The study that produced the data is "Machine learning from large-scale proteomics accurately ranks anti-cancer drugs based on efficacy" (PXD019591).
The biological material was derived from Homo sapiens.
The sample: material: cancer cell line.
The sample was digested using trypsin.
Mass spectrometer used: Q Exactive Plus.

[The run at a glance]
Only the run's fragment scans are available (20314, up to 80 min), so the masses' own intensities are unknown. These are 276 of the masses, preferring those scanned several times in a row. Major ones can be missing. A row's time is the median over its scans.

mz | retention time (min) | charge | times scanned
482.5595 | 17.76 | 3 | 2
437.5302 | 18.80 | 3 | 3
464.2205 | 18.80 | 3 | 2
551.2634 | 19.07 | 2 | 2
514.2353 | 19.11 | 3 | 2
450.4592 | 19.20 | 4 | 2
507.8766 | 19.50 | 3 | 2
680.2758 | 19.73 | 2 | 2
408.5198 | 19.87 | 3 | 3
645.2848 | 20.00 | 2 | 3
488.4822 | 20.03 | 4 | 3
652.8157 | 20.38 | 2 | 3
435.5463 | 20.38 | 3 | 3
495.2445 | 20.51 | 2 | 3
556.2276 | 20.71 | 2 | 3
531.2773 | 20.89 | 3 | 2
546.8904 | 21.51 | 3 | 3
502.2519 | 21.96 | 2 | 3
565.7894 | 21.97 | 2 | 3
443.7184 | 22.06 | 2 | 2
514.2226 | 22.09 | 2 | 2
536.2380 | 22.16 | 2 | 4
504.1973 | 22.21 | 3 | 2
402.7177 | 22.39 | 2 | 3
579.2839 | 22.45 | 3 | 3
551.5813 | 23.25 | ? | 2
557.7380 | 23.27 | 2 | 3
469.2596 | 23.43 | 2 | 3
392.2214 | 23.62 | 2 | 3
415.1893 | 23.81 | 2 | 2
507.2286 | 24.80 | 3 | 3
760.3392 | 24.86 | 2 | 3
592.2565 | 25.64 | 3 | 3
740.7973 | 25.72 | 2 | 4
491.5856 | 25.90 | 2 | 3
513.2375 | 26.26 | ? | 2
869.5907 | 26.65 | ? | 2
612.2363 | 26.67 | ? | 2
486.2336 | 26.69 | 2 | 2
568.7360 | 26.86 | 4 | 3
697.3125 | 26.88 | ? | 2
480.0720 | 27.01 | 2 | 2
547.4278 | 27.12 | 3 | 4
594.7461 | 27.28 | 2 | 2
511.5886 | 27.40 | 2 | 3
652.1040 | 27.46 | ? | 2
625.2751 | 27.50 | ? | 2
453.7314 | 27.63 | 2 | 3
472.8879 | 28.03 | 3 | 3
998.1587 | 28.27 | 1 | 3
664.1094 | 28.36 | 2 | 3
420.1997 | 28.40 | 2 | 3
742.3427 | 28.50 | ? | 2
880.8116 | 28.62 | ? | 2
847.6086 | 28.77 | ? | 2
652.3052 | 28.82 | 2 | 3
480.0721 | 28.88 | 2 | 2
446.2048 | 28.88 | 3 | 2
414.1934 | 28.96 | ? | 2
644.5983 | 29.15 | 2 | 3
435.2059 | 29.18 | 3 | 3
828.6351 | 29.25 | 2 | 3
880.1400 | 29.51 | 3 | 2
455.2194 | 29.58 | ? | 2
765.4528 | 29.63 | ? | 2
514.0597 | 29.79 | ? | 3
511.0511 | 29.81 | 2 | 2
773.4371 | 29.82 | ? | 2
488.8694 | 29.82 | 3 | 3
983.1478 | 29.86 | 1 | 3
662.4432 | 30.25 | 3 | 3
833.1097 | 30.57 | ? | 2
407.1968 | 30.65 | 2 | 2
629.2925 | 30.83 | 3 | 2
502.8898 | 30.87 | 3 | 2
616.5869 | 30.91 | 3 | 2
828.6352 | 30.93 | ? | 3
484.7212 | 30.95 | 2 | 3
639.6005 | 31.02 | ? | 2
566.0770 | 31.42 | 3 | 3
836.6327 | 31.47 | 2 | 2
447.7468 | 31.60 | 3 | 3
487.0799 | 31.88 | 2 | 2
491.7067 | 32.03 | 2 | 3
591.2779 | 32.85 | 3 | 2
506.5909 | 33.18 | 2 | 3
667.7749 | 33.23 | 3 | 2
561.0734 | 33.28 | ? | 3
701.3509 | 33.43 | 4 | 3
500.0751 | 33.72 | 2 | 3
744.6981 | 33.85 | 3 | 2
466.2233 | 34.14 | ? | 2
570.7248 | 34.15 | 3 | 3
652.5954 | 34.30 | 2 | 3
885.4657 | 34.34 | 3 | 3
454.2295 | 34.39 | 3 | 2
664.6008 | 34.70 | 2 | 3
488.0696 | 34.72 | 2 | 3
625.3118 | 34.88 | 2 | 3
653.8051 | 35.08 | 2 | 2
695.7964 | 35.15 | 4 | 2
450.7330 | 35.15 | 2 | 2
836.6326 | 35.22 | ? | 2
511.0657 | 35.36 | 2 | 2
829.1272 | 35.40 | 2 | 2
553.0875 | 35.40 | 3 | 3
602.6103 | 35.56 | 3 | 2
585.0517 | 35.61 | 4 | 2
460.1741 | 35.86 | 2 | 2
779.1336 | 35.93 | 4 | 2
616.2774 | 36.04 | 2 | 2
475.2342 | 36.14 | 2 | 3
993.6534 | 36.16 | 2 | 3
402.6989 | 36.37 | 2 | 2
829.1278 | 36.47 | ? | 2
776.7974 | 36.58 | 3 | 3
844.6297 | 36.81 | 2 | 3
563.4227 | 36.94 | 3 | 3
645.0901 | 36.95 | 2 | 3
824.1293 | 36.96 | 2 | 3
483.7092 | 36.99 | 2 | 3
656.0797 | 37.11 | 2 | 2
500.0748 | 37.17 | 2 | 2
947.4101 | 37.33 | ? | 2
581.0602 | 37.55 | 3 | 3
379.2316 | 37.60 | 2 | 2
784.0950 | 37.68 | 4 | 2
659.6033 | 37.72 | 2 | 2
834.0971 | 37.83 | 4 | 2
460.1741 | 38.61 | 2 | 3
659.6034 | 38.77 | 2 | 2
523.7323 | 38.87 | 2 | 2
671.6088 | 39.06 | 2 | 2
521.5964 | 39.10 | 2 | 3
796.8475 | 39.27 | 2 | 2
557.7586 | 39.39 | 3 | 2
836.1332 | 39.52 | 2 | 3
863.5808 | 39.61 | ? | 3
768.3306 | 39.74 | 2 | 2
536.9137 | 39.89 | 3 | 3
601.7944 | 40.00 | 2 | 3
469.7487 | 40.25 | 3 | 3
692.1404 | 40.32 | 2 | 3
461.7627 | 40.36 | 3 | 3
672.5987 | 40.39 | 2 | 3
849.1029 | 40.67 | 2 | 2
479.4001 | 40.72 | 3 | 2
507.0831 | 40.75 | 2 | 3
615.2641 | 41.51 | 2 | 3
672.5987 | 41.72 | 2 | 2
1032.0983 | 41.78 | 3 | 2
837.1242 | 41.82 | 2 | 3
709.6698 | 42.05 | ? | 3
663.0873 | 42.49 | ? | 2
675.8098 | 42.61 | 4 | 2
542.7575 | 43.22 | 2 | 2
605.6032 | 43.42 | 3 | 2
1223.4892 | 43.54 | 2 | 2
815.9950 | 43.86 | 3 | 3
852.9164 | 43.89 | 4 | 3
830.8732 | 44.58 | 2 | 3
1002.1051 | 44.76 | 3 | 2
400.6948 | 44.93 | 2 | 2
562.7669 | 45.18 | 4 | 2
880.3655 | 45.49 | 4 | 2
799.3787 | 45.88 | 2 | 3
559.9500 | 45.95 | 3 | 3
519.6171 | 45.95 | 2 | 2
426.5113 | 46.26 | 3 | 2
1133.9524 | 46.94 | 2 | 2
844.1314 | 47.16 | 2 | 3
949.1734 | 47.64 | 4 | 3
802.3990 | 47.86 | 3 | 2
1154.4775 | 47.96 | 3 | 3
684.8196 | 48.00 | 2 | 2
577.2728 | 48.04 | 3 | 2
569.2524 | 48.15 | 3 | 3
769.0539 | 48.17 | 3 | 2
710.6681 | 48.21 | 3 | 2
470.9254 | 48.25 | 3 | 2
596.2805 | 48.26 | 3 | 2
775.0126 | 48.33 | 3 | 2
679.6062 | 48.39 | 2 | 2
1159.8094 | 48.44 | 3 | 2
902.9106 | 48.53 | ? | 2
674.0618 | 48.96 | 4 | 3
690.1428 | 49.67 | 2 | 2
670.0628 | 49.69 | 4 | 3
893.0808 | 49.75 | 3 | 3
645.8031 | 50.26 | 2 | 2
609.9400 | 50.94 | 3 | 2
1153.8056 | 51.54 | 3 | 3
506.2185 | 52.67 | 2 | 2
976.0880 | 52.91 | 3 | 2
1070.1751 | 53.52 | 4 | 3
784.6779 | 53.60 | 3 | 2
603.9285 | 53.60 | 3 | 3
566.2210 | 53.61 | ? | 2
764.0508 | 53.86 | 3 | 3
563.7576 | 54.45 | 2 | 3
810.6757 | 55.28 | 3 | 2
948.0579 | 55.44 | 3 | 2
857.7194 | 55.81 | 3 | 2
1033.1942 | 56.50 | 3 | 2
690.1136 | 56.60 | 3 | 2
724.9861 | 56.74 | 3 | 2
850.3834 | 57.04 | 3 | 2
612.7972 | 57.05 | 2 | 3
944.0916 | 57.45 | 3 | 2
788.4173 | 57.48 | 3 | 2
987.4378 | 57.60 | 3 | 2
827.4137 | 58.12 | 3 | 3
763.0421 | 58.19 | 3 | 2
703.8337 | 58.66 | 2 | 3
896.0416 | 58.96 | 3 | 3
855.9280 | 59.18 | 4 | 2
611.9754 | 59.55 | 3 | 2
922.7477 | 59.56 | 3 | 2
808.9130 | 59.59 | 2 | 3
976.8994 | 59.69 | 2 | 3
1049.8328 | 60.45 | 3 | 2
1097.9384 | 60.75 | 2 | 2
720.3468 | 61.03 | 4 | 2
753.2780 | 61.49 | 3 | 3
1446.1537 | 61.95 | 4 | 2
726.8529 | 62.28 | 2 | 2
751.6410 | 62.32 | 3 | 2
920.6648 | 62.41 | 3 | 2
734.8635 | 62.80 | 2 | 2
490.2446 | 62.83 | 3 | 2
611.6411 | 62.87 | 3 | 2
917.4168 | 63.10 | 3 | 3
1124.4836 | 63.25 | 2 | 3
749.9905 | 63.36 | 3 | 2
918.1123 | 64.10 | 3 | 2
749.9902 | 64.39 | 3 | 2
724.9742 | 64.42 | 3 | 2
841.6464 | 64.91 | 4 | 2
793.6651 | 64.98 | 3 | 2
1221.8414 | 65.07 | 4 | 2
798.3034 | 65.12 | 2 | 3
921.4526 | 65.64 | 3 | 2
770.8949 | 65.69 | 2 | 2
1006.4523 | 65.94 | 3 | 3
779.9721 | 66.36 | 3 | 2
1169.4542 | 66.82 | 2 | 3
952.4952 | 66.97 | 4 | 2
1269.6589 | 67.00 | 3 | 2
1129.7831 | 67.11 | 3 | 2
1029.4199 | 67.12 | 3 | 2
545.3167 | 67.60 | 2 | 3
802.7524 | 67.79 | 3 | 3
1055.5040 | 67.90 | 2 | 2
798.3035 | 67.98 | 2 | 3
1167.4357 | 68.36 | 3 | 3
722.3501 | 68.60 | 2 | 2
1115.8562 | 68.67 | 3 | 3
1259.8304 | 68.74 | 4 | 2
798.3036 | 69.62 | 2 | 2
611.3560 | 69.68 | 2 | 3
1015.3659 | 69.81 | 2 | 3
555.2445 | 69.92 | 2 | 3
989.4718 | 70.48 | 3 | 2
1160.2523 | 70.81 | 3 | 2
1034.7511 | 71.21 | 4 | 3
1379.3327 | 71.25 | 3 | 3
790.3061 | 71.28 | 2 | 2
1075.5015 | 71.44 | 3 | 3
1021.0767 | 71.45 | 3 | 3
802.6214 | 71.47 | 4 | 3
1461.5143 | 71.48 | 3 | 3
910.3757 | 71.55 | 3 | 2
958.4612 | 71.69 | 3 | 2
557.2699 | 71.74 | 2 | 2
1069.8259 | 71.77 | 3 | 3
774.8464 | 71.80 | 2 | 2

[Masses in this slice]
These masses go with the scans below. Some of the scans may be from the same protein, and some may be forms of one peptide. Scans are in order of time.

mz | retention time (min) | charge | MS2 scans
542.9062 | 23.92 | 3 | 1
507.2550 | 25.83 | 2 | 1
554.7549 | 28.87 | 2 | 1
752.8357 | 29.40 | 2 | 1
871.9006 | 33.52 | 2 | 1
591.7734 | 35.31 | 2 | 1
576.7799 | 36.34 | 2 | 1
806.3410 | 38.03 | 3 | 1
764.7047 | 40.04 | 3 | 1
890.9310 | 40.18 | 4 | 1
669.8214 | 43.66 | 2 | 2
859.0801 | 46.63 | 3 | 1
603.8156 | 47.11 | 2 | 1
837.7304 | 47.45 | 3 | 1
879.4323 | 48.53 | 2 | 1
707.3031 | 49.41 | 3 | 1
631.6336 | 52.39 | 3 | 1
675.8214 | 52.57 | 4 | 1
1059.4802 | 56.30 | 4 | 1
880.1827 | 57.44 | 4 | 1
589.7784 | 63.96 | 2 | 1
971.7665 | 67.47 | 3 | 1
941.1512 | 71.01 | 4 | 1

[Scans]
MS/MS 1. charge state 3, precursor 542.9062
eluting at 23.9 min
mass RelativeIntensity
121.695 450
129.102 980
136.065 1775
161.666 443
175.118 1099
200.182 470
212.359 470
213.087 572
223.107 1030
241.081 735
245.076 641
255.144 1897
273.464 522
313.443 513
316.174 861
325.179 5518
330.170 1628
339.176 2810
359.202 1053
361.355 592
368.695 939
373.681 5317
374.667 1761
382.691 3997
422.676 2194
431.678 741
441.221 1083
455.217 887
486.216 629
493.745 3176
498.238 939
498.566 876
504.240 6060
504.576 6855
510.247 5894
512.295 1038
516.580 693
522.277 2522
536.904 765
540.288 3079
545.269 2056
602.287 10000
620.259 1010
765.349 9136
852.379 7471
Peak annotations:
y1 +R	175.118
y3 +SP	359.202
y5 +GE	545.269
y6 +G	602.287
y7 +Y	765.349
y8 +S	852.379
b8 2+	431.678
y2-NH3	255.144
y7-NH3 2+	374.667
y9-H2O 2+	486.216
b6-H3PO4	540.288
b6-H2O	620.259
b7-H3PO4 2+	339.176
b8-H3PO4 2+	382.691
b8-H2O 2+	422.676
p-H3PO4 3+	510.247
p-H2O 3+	536.904
Proposed sequence: RLS[+79.9663]GGSHSYGGESPR
Probability correct: 0.50
Lower-ranked matches: RLSGGS[+79.9663]HSYGGESPR (0.50)
Source protein: Rap guanine nucleotide exchange factor 1 (RAPGEF1, Q13905)

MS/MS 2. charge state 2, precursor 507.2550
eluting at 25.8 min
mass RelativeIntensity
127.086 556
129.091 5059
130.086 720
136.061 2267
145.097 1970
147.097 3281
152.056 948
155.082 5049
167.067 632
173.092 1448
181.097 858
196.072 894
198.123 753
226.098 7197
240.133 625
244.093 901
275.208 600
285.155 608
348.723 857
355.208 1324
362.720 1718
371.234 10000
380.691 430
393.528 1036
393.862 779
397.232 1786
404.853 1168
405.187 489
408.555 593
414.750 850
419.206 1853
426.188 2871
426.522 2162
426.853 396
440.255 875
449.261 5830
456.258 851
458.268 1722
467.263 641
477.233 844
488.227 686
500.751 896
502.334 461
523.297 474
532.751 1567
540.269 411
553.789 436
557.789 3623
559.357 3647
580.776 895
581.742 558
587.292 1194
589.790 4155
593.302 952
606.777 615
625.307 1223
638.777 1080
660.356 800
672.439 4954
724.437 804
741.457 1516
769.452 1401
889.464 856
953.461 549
Peak annotations:
y2 +KK	275.208
y4 +NL	502.334
y5 +G	559.357
y6 +L	672.439
y1-NH3	130.086
y7-H3PO4	741.457
y7-H3PO4 2+	371.234
y8-H3PO4 2+	414.750
b3-H3PO4	244.093
p-H3PO4 2+	458.268
LGN internal	285.155
Proposed sequence: SSS[+79.9663]LGNLKK
Probability correct: 0.90
Lower-ranked matches: none close
Source protein: Liprin-beta-1 (PPFIBP1, Q86W92)

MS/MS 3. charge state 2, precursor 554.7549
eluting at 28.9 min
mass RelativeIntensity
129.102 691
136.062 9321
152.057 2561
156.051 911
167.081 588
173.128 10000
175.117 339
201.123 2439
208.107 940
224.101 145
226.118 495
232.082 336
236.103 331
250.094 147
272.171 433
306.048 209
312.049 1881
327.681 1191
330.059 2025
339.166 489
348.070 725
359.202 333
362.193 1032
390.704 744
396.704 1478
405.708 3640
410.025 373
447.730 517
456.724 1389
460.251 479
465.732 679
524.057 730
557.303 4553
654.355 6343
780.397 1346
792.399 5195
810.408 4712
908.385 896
Peak annotations:
y1 +R	175.117
y2 +P	272.171
y3 +S	359.202
y4 +T	460.251
y5 +P	557.303
y6 +P	654.355
y6 2+	327.681
y8 +SS[+79.9663]	908.385
b2 +TV	201.123
y7-H3PO4 2+	362.193
y8-H3PO4	810.408
y8-H3PO4 2+	405.708
a2	173.128
Proposed sequence: TVSS[+79.9663]PPTSPR
Probability correct: 0.95
Lower-ranked matches: none close
Source protein: Signal recognition particle subunit SRP72 (SRP72, O76094)

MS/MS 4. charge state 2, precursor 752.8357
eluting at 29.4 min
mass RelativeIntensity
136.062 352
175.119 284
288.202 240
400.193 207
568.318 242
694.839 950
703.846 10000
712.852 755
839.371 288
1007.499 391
Peak annotations:
y1 +R	175.119
y2 +L	288.202
b3 +[+42.0106]-SNR	400.193
b7	839.371
y6-H3PO4	568.318
y10-H3PO4	1007.499
p-H3PO4 2+	703.846
Proposed sequence: [+42.0106]-SNRPNNNPGGS[+79.9663]LR
Probability correct: 0.90
Lower-ranked matches: none close
Source protein: E3 ubiquitin-protein ligase TRIP12 (TRIP12, Q14669)

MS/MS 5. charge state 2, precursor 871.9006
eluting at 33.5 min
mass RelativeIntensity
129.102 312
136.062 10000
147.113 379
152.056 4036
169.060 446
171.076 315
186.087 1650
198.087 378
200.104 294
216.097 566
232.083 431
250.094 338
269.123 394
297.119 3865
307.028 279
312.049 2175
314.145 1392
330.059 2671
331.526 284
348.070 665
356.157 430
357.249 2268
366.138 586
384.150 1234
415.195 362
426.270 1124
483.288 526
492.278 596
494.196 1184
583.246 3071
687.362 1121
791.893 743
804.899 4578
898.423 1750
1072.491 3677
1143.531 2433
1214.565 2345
Peak annotations:
y1 +K	147.113
y3 +PI	357.249
y8	898.423
y10 +SS	1072.491
y11 +A	1143.531
y12 +A	1214.565
b2 +QG	186.087
b3 +Q	314.145
y1-H2O	129.102
y4-H3PO4	426.270
b2-NH3	169.060
b3-NH3	297.119
b4-NH3	384.150
b6-NH3	583.246
QS-H2O internal	198.087
QA internal	200.104
QS internal	216.097
QSQA internal	415.195
Proposed sequence: QGQSQAASSSSVTS[+79.9663]PIK
Probability correct: 0.90
Lower-ranked matches: none close
Source protein: Cyclin-T2 (CCNT2, O60583)

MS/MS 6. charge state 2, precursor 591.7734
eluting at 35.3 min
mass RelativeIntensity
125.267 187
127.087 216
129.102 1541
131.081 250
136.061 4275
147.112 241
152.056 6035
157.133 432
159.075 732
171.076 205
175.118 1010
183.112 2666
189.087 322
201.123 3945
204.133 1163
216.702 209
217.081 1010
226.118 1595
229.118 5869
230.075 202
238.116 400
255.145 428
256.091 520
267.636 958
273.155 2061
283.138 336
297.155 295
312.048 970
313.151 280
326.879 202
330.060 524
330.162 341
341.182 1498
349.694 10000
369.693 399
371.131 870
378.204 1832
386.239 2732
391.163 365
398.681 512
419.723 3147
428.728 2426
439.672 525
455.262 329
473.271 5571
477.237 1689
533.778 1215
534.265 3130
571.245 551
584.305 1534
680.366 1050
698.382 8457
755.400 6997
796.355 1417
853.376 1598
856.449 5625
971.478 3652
Peak annotations:
y1 +K	147.112
y2 +G	204.133
y3 +S[+79.9663]	371.131
y5 +SL	571.245
y7 +PQ	796.355
y7 2+	398.681
y8 +G	853.376
b2 +LD	229.118
b3 +T	330.162
y1-H2O	129.102
y3-H3PO4	273.155
y4-H3PO4	386.239
y5-H3PO4	473.271
y7-H3PO4	698.382
y7-H3PO4 2+	349.694
y8-H3PO4	755.400
y8-H3PO4 2+	378.204
y9-H3PO4	856.449
y9-H3PO4 2+	428.728
y10-H3PO4	971.478
a2	201.123
TG-CO internal	131.081
TG internal	159.075
DT-CO internal	189.087
DT internal	217.081
PQ internal	226.118
GPQ internal	283.138
PQS internal	313.151
Proposed sequence: LDTGPQSLS[+79.9663]GK
Probability correct: 0.99
Lower-ranked matches: none close
Source protein: General transcription factor IIF subunit 1 (GTF2F1, P35269)

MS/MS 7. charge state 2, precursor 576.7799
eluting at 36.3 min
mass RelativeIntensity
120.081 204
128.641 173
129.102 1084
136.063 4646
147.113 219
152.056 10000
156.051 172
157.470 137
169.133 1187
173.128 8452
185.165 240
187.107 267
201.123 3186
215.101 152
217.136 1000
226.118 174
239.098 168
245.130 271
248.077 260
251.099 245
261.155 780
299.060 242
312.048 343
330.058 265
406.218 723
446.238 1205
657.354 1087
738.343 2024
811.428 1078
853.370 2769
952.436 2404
Peak annotations:
y1 +K	147.113
y2 +N	261.155
y4 +NA	446.238
y6 +YE	738.343
y7 +D	853.370
y8 +V	952.436
b2 +SL	201.123
y1-H2O	129.102
a2	173.128
VD-CO internal	187.107
VD internal	215.101
Proposed sequence: SLVDYENANK
Probability correct: 0.99
Lower-ranked matches: none close
Source protein: Sorting nexin-6 (SNX6, Q9UNH7)

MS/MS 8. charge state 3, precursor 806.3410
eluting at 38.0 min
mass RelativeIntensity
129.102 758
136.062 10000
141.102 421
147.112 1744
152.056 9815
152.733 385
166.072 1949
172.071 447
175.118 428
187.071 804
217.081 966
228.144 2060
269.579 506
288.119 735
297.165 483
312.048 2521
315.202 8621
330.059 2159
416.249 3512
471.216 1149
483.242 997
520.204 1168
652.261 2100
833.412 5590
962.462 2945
Peak annotations:
y1 +K	147.112
y3 +PA	315.202
y4 +T	416.249
y8	833.412
y9 +E	962.462
b2 +RA	228.144
b5 +S[+79.9663]WA	652.261
b9 2+	520.204
y1-H2O	129.102
b3-H3PO4	297.165
b4-H3PO4	483.242
b9-H3PO4 2+	471.216
NG internal	172.071
GE internal	187.071
SE internal	217.081
ASE internal	288.119
Proposed sequence: RAS[+79.9663]WASENGETDAEGTQMTPAK
Probability correct: 0.85
Lower-ranked matches: none close
Source protein: General transcription factor 3C polypeptide 1 (GTF3C1, Q12789)

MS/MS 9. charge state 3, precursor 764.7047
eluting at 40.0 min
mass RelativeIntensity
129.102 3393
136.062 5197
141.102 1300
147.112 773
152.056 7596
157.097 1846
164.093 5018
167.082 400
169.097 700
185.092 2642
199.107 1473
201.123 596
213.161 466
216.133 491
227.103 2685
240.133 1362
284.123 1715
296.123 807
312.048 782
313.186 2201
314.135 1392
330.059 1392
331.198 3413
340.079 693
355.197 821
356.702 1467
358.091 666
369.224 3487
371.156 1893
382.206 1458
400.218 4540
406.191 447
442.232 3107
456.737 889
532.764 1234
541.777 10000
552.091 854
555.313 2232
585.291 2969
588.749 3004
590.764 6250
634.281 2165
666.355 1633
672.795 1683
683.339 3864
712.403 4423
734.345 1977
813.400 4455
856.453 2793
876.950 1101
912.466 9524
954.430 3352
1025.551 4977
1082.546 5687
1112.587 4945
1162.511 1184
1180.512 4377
Peak annotations:
y1 +K	147.112
y3 +PS	331.198
y9	954.430
y11 2+ +PE	590.764
y12 2+ +S	634.281
b2 +SP	185.092
b3 +E	314.135
b4 +K	442.232
b5 +I	555.313
b7 +EE	813.400
b8 +V	912.466
b8 2+	456.737
b9 +L	1025.551
b10 +S	1112.587
y1-H2O	129.102
y2-H2O	216.133
y3-H2O	313.186
y4-H3PO4	400.218
y7-H3PO4	712.403
y7-H3PO4 2+	356.702
y9-H3PO4	856.453
y11-H3PO4	1082.546
y11-H2O	1162.511
y11-H3PO4 2+	541.777
y12-H3PO4 2+	585.291
y17-H3PO4 2+	876.950
b2-H2O	167.082
b3-H2O	296.123
a2	157.097
PE-CO internal	199.107
LS internal	201.123
VL internal	213.161
PE internal	227.103
PEG internal	284.123
PEK internal	355.197
SPEG internal	371.156
Proposed sequence: SPEKIEEVLSPEGSPSKS[+79.9663]PSK
Probability correct: 0.80
Lower-ranked matches: SPEKIEEVLSPEGSPSKSPS[+79.9663]K (0.15)
Source protein: Gamma-adducin (ADD3, Q9UEY8)

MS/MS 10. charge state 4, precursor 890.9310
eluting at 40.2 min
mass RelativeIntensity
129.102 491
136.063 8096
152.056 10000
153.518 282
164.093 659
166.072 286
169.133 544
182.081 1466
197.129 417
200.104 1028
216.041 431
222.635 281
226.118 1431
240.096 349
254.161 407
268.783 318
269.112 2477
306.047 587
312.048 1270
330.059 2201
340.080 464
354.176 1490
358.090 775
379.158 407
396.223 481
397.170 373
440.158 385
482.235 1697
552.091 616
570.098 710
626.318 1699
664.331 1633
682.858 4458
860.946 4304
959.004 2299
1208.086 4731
Peak annotations:
y1 +Y	182.081
y2 +S	269.112
y3 +Q	397.170
y6 +PVA	664.331
b2 +RP	254.161
b10 2+	626.318
b11 2+ +I	682.858
b15 2+	860.946
b17 2+ +PV	959.004
y3-H2O	379.158
QQP internal	354.176
QPVA internal	396.223
PVY[+79.9663] internal	440.158
QQQP internal	482.235
Y(ph) immonium	216.041
Proposed sequence: RPLEQQQPHHIPTSAPVY[+79.9663]QQPQQQPVAQSY
Probability correct: 0.90
Lower-ranked matches: none close
Source protein: LIM and SH3 domain protein 1 (LASP1, Q14847)

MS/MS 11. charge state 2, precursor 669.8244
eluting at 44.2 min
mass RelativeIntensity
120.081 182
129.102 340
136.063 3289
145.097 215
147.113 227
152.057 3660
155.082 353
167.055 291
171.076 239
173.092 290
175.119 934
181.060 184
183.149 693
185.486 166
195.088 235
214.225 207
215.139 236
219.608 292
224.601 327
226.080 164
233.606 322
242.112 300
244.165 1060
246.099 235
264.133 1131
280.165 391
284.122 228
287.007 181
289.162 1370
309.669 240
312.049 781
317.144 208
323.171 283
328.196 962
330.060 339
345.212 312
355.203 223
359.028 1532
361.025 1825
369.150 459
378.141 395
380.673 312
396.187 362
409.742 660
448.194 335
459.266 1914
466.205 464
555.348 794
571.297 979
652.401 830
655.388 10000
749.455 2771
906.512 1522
Peak annotations:
y1 +R	175.119
y2 +N	289.162
y4 +GI	459.266
y6 +PV	655.388
y6 2+	328.196
b2 +AT	173.092
b4 +SG	317.144
b2-H2O	155.082
b3-H2O	242.112
a2	145.097
S[+79.9663]LP internal	378.141
Proposed sequence: ATSGSS[+79.9663]LPVGINR
Probability correct: 0.50
Lower-ranked matches: ATSGS[+79.9663]SLPVGINR (0.45)
Source protein: Rap guanine nucleotide exchange factor 1 (RAPGEF1, Q13905)

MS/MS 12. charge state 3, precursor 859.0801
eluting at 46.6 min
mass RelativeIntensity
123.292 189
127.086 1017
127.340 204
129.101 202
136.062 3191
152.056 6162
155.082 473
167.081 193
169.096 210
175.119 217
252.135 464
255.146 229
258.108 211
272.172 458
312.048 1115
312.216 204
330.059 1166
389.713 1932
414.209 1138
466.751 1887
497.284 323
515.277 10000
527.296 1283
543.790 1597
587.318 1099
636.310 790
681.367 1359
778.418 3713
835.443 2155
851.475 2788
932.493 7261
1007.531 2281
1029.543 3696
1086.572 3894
Peak annotations:
y1 +R	175.119
y2 +P	272.172
y5 +GPA	497.284
y7 +PS	681.367
y8 +P	778.418
y8 2+	389.713
y9 +G	835.443
y10 +P	932.493
y10 2+	466.751
y11 +P	1029.543
y11 2+	515.277
y12 +G	1086.572
y12 2+	543.790
b3 +AAD	258.108
b4 +R	414.209
b5 +L	527.296
b8 +PNL	851.475
y2-NH3	255.146
b10-H3PO4	1007.531
GP-CO internal	127.086
GP internal	155.082
PA internal	169.096
GPP internal	252.135
Proposed sequence: AADRLPNLSS[+79.9663]PSAEGPPGPPSGPAPR
Probability correct: 0.70
Lower-ranked matches: AADRLPNLS[+79.9663]SPSAEGPPGPPSGPAPR (0.25); AADRLPNLSSPS[+79.9663]AEGPPGPPSGPAPR (0.05)
Source protein: Target of Myb1 membrane trafficking protein (TOM1, O60784)

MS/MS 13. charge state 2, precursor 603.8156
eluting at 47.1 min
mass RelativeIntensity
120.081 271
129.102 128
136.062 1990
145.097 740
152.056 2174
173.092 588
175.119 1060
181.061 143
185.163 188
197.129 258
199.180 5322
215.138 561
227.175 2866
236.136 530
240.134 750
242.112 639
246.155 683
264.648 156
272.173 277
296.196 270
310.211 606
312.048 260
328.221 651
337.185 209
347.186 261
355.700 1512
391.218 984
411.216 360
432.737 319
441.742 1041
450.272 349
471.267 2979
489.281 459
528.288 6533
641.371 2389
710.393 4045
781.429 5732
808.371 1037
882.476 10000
Peak annotations:
y1 +R	175.119
y2 +A	246.155
y4 +PQ	471.267
y5 +G	528.288
y5 2+	264.648
y6 +L	641.371
y7 +S[+79.9663]	808.371
b2 +LL	227.175
b3 +T	328.221
y7-H3PO4	710.393
y7-H3PO4 2+	355.700
y8-H3PO4	781.429
y8-H3PO4 2+	391.218
y9-H3PO4	882.476
y9-H3PO4 2+	441.742
b3-H2O	310.211
a2	199.180
TA-CO internal	145.097
TA internal	173.092
LT-H2O internal	197.129
LT internal	215.138
Proposed sequence: LLTAS[+79.9663]LGPQAR
Probability correct: 0.99
Lower-ranked matches: none close
Source protein: Iron-sulfur cluster assembly 2 homolog, mitochondrial (ISCA2, Q86U28)

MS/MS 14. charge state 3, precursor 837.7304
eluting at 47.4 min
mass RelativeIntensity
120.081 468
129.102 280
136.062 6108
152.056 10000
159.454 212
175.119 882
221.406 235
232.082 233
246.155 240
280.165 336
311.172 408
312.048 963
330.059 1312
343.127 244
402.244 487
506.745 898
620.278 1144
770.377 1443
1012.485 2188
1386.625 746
Peak annotations:
y1 +R	175.119
y3 +NL	402.244
y9 2+	620.278
y10 +F	1386.625
b6	770.377
b8 +NQ	1012.485
b8 2+	506.745
F immonium	120.081
Proposed sequence: RQEELNNQLFLY[+79.9663]DTHQNLR
Probability correct: 0.80
Lower-ranked matches: RQEELNNQLFLYDT[+79.9663]HQNLR (0.10)
Source protein: 1-phosphatidylinositol 4,5-bisphosphate phosphodiesterase gamma-2 (PLCG2, P16885)

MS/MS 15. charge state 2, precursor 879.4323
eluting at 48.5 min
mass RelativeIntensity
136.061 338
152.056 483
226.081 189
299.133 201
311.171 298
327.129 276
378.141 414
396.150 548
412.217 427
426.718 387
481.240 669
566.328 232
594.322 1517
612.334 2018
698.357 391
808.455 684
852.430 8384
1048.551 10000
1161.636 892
Peak annotations:
y7	698.357
y9 +PG	852.430
y9 2+	426.718
y11 +PV	1048.551
y12 +L	1161.636
b3-H3PO4	311.171
b4-H3PO4	412.217
b6-H3PO4	612.334
b8-H3PO4	808.455
GPGS internal	299.133
Proposed sequence: IS[+79.9663]QTSLPVPGPGSGPQR
Probability correct: 0.45
Lower-ranked matches: ISQT[+79.9663]SLPVPGPGSGPQR (0.20); ISQTS[+79.9663]LPVPGPGSGPQR (0.20)
Source protein: Isoform 2 of Ribosomal protein S6 kinase alpha-1 (RPS6KA1, Q15418-2)

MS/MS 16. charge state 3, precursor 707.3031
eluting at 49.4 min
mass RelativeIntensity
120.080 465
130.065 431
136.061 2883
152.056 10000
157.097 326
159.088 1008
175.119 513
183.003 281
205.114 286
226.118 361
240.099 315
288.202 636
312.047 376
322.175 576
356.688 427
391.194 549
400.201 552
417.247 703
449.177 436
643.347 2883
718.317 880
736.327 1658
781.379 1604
Peak annotations:
y1 +R	175.119
y2 +L	288.202
y3 +E	417.247
y5 +PE	643.347
y5 2+	322.175
y6-H3PO4 2+	356.688
y7-H3PO4 2+	400.201
b4-H2O	449.177
b7-H2O	736.327
Proposed sequence: EAEHLSSPWGESS[+79.9663]PEELR
Probability correct: 0.60
Lower-ranked matches: EAEHLSS[+79.9663]PWGESSPEELR (0.20); EAEHLSSPWGES[+79.9663]SPEELR (0.10)
Source protein: GATOR2 complex protein WDR59 (WDR59, Q6PJI9)

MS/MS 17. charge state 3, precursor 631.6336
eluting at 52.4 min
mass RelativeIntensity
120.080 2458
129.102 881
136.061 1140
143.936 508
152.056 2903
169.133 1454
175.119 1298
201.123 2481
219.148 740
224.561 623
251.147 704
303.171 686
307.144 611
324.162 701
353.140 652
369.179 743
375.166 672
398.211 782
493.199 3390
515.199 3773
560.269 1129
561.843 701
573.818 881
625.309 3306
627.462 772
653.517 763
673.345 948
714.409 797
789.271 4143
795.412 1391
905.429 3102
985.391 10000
Peak annotations:
y1 +R	175.119
y3 +PY[+79.9663]	515.199
y5 +NC[+57.0215]	789.271
y7 +PV	985.391
y7 2+	493.199
b7	795.412
b7 2+	398.211
LH internal	251.147
PNY internal	375.166
PNYLH internal	625.309
Proposed sequence: LGPNYLHIPVNC[+57.0215]PY[+79.9663]R
Probability correct: 0.90
Lower-ranked matches: none close
Source protein: Catalase (CAT, P04040)

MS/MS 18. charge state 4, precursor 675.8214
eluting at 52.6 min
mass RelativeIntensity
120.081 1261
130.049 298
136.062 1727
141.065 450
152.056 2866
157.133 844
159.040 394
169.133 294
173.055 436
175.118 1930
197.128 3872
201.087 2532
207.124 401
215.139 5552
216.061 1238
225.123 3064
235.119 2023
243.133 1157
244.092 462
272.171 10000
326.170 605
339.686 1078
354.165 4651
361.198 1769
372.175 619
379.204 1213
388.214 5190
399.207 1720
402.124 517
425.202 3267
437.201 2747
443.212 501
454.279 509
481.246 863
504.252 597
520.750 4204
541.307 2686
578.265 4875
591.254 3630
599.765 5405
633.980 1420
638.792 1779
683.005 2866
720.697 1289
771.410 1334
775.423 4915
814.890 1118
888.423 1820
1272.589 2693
Peak annotations: nothing assigned
Proposed sequence: none found

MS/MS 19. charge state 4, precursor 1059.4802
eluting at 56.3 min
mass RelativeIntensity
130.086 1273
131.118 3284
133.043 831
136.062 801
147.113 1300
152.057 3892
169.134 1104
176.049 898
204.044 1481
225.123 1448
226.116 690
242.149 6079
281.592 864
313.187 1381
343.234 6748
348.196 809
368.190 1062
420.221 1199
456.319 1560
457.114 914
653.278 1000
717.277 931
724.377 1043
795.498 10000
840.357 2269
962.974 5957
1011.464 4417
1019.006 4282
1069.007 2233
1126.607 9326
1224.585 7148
Peak annotations:
y1 +K	147.113
y3 +PV	343.234
y4 +L	456.319
y7 +PIE	795.498
b2 +LQ	242.149
b3 +A	313.187
y1-NH3	130.086
y17-H3PO4 2+	962.974
b2-NH3	225.123
Proposed sequence: LQAYLEEHAEEEANEEDVLGDETEEEET[+79.9663]KPIELPVK
Probability correct: 0.30
Lower-ranked matches: LQAYLEEHAEEEANEEDVLGDET[+79.9663]EEEETKPIELPVK (0.30)
Source protein: SAP domain-containing ribonucleoprotein (SARNP, P82979), if the peptide is right

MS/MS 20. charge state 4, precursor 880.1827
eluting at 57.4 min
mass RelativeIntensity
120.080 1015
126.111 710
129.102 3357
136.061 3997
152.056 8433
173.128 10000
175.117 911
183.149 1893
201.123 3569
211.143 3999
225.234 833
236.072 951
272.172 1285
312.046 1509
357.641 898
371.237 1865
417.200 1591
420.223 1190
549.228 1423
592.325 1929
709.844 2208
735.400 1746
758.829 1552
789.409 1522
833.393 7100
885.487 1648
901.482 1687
Peak annotations:
y1 +R	175.117
y3 +PV	371.237
y7	833.393
y7 2+	417.200
y9 2+ +PS[+79.9663]	549.228
y13 2+	758.829
b2 +TV	201.123
b14 2+	735.400
y13-H3PO4 2+	709.844
a2	173.128
PL-CO internal	183.149
PL internal	211.143
PPPQ internal	420.223
PLFPH internal	592.325
F immonium	120.080
Proposed sequence: TVPLFPHPPVPSLSTSESKPPPQPS[+79.9663]PPTS[+79.9663]PVR
Probability correct: 0.50
Lower-ranked matches: TVPLFPHPPVPSLSTSESKPPPQPS[+79.9663]PPT[+79.9663]SPVR (0.05)
Source protein: Pleckstrin homology domain-containing family A member 7 (PLEKHA7, Q6IQ23), if the peptide is right

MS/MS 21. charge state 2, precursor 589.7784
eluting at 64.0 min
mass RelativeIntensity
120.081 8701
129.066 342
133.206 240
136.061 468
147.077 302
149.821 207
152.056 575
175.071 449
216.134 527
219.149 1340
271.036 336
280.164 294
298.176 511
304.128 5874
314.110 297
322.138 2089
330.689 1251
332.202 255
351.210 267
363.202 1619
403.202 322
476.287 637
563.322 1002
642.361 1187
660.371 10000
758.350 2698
Peak annotations:
y2 +S[+79.9663]K	314.110
y6	758.350
b2 +SS	175.071
b3 +F	322.138
y2-H3PO4	216.134
y3-H3PO4	363.202
y4-H3PO4	476.287
y5-H3PO4	563.322
y6-H3PO4	660.371
y6-H3PO4 2+	330.689
b3-H2O	304.128
b4-H2O	403.202
a2	147.077
PSL-H2O internal	280.164
PSL internal	298.176
F immonium	120.081
Proposed sequence: SSFVPSLFS[+79.9663]K
Probability correct: 0.99
Lower-ranked matches: none close
Source protein: Caspase-7 (CASP7, P55210)

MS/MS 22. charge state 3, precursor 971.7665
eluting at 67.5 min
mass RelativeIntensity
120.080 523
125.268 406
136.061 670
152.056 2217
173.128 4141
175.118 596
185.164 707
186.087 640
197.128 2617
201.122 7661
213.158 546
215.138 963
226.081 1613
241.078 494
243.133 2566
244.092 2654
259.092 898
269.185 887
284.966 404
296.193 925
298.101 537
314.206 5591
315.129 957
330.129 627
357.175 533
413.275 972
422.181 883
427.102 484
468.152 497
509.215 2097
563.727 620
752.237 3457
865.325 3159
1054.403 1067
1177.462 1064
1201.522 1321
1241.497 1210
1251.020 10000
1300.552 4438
Peak annotations:
y1 +R	175.118
y3 +SC[+57.0215]	422.181
y4 +S	509.215
y5 +Y[+79.9663]	752.237
y6 +L	865.325
y18 2+	1177.462
y19 2+ +F	1251.020
y20 2+ +V	1300.552
b2 +SL	201.122
b3 +L	314.206
b4 +V	413.275
b3-H2O	296.193
a2	173.128
LV-CO internal	185.164
PV internal	197.128
LV internal	213.158
LE-CO internal	215.138
LE internal	243.133
EE internal	259.092
F immonium	120.080
Proposed sequence: SLLVFC[+57.0215]EMRPVLESEEELY[+79.9663]SSC[+57.0215]R
Probability correct: 0.85
Lower-ranked matches: none close
Source protein: 1-phosphatidylinositol 4,5-bisphosphate phosphodiesterase gamma-2 (PLCG2, P16885)

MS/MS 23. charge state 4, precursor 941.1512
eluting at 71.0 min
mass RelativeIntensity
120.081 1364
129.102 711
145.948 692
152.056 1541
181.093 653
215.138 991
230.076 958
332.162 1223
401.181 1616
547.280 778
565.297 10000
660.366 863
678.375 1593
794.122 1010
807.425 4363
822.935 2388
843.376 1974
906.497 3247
Peak annotations:
y5	565.297
y6 +I	678.375
y7 +E	807.425
y8 +V	906.497
y1-H2O	129.102
y5-H2O	547.280
y6-H2O	660.366
ND internal	230.076
PSF internal	332.162
F immonium	120.081
Proposed sequence: VEKDYNDLFDGDDMS[+79.9663]NAGDFLNDNAVEIPSFSK
Probability correct: 0.45
Lower-ranked matches: VEKDY[+79.9663]NDLFDGDDMSNAGDFLNDNAVEIPSFSK (0.10)
Source protein: WD repeat and HMG-box DNA-binding protein 1 (WDHD1, O75717), if the peptide is right

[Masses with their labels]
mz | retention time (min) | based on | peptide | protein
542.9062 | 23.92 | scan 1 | RLS[+79.9663]GGSHSYGGESPR (site uncertain) | RAPGEF1
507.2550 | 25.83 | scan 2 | SSS[+79.9663]LGNLKK | PPFIBP1
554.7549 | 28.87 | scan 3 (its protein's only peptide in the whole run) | TVSS[+79.9663]PPTSPR | SRP72 (rests on one peptide)
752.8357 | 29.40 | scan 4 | [+42.0106]-SNRPNNNPGGS[+79.9663]LR | TRIP12
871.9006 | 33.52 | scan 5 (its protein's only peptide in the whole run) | QGQSQAASSSSVTS[+79.9663]PIK | CCNT2 (rests on one peptide)
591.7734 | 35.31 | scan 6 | LDTGPQSLS[+79.9663]GK | GTF2F1
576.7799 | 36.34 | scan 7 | SLVDYENANK | SNX6
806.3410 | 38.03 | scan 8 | RAS[+79.9663]WASENGETDAEGTQMTPAK | GTF3C1
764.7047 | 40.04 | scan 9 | SPEKIEEVLSPEGSPSKS[+79.9663]PSK (site uncertain) | ADD3
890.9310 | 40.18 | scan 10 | RPLEQQQPHHIPTSAPVY[+79.9663]QQPQQQPVAQSY | LASP1
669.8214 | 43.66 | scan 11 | ATSGSS[+79.9663]LPVGINR (site uncertain) | RAPGEF1
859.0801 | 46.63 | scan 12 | AADRLPNLSS[+79.9663]PSAEGPPGPPSGPAPR (site uncertain) | TOM1
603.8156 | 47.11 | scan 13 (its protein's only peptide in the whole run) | LLTAS[+79.9663]LGPQAR | ISCA2 (rests on one peptide)
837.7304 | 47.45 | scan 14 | RQEELNNQLFLY[+79.9663]DTHQNLR (site uncertain) | PLCG2
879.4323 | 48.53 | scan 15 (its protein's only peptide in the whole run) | IS[+79.9663]QTSLPVPGPGSGPQR (site uncertain) | RPS6KA1 (rests on one peptide)
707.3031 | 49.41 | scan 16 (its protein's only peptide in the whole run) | EAEHLSSPWGESS[+79.9663]PEELR (site uncertain) | WDR59 (rests on one peptide)
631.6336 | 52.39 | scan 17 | LGPNYLHIPVNC[+57.0215]PY[+79.9663]R | CAT
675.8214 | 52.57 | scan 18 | unassigned | -
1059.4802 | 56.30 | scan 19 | LQAYLEEHAEEEANEEDVLGDETEEEET[+79.9663]KPIELPVK (only a guess) | SARNP, if the peptide is right
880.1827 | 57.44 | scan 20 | TVPLFPHPPVPSLSTSESKPPPQPS[+79.9663]PPTS[+79.9663]PVR (uncertain) | PLEKHA7, if the peptide is right
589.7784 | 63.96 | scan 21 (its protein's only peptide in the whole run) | SSFVPSLFS[+79.9663]K | CASP7 (rests on one peptide)
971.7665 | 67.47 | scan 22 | SLLVFC[+57.0215]EMRPVLESEEELY[+79.9663]SSC[+57.0215]R | PLCG2
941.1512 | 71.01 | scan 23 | VEKDYNDLFDGDDMS[+79.9663]NAGDFLNDNAVEIPSFSK (only a guess) | WDHD1, if the peptide is right

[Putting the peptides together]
- Scans 1 and 11: 2 peptides of Rap guanine nucleotide exchange factor 1 (RAPGEF1, Q13905). These scans cover residues 309-321 and 333-347 of its 1077 residues.
- Scans 14 and 22: 2 peptides of 1-phosphatidylinositol 4,5-bisphosphate phosphodiesterase gamma-2 (PLCG2, P16885). These scans cover residues 1179-1201 and 1206-1224 of its 1265 residues.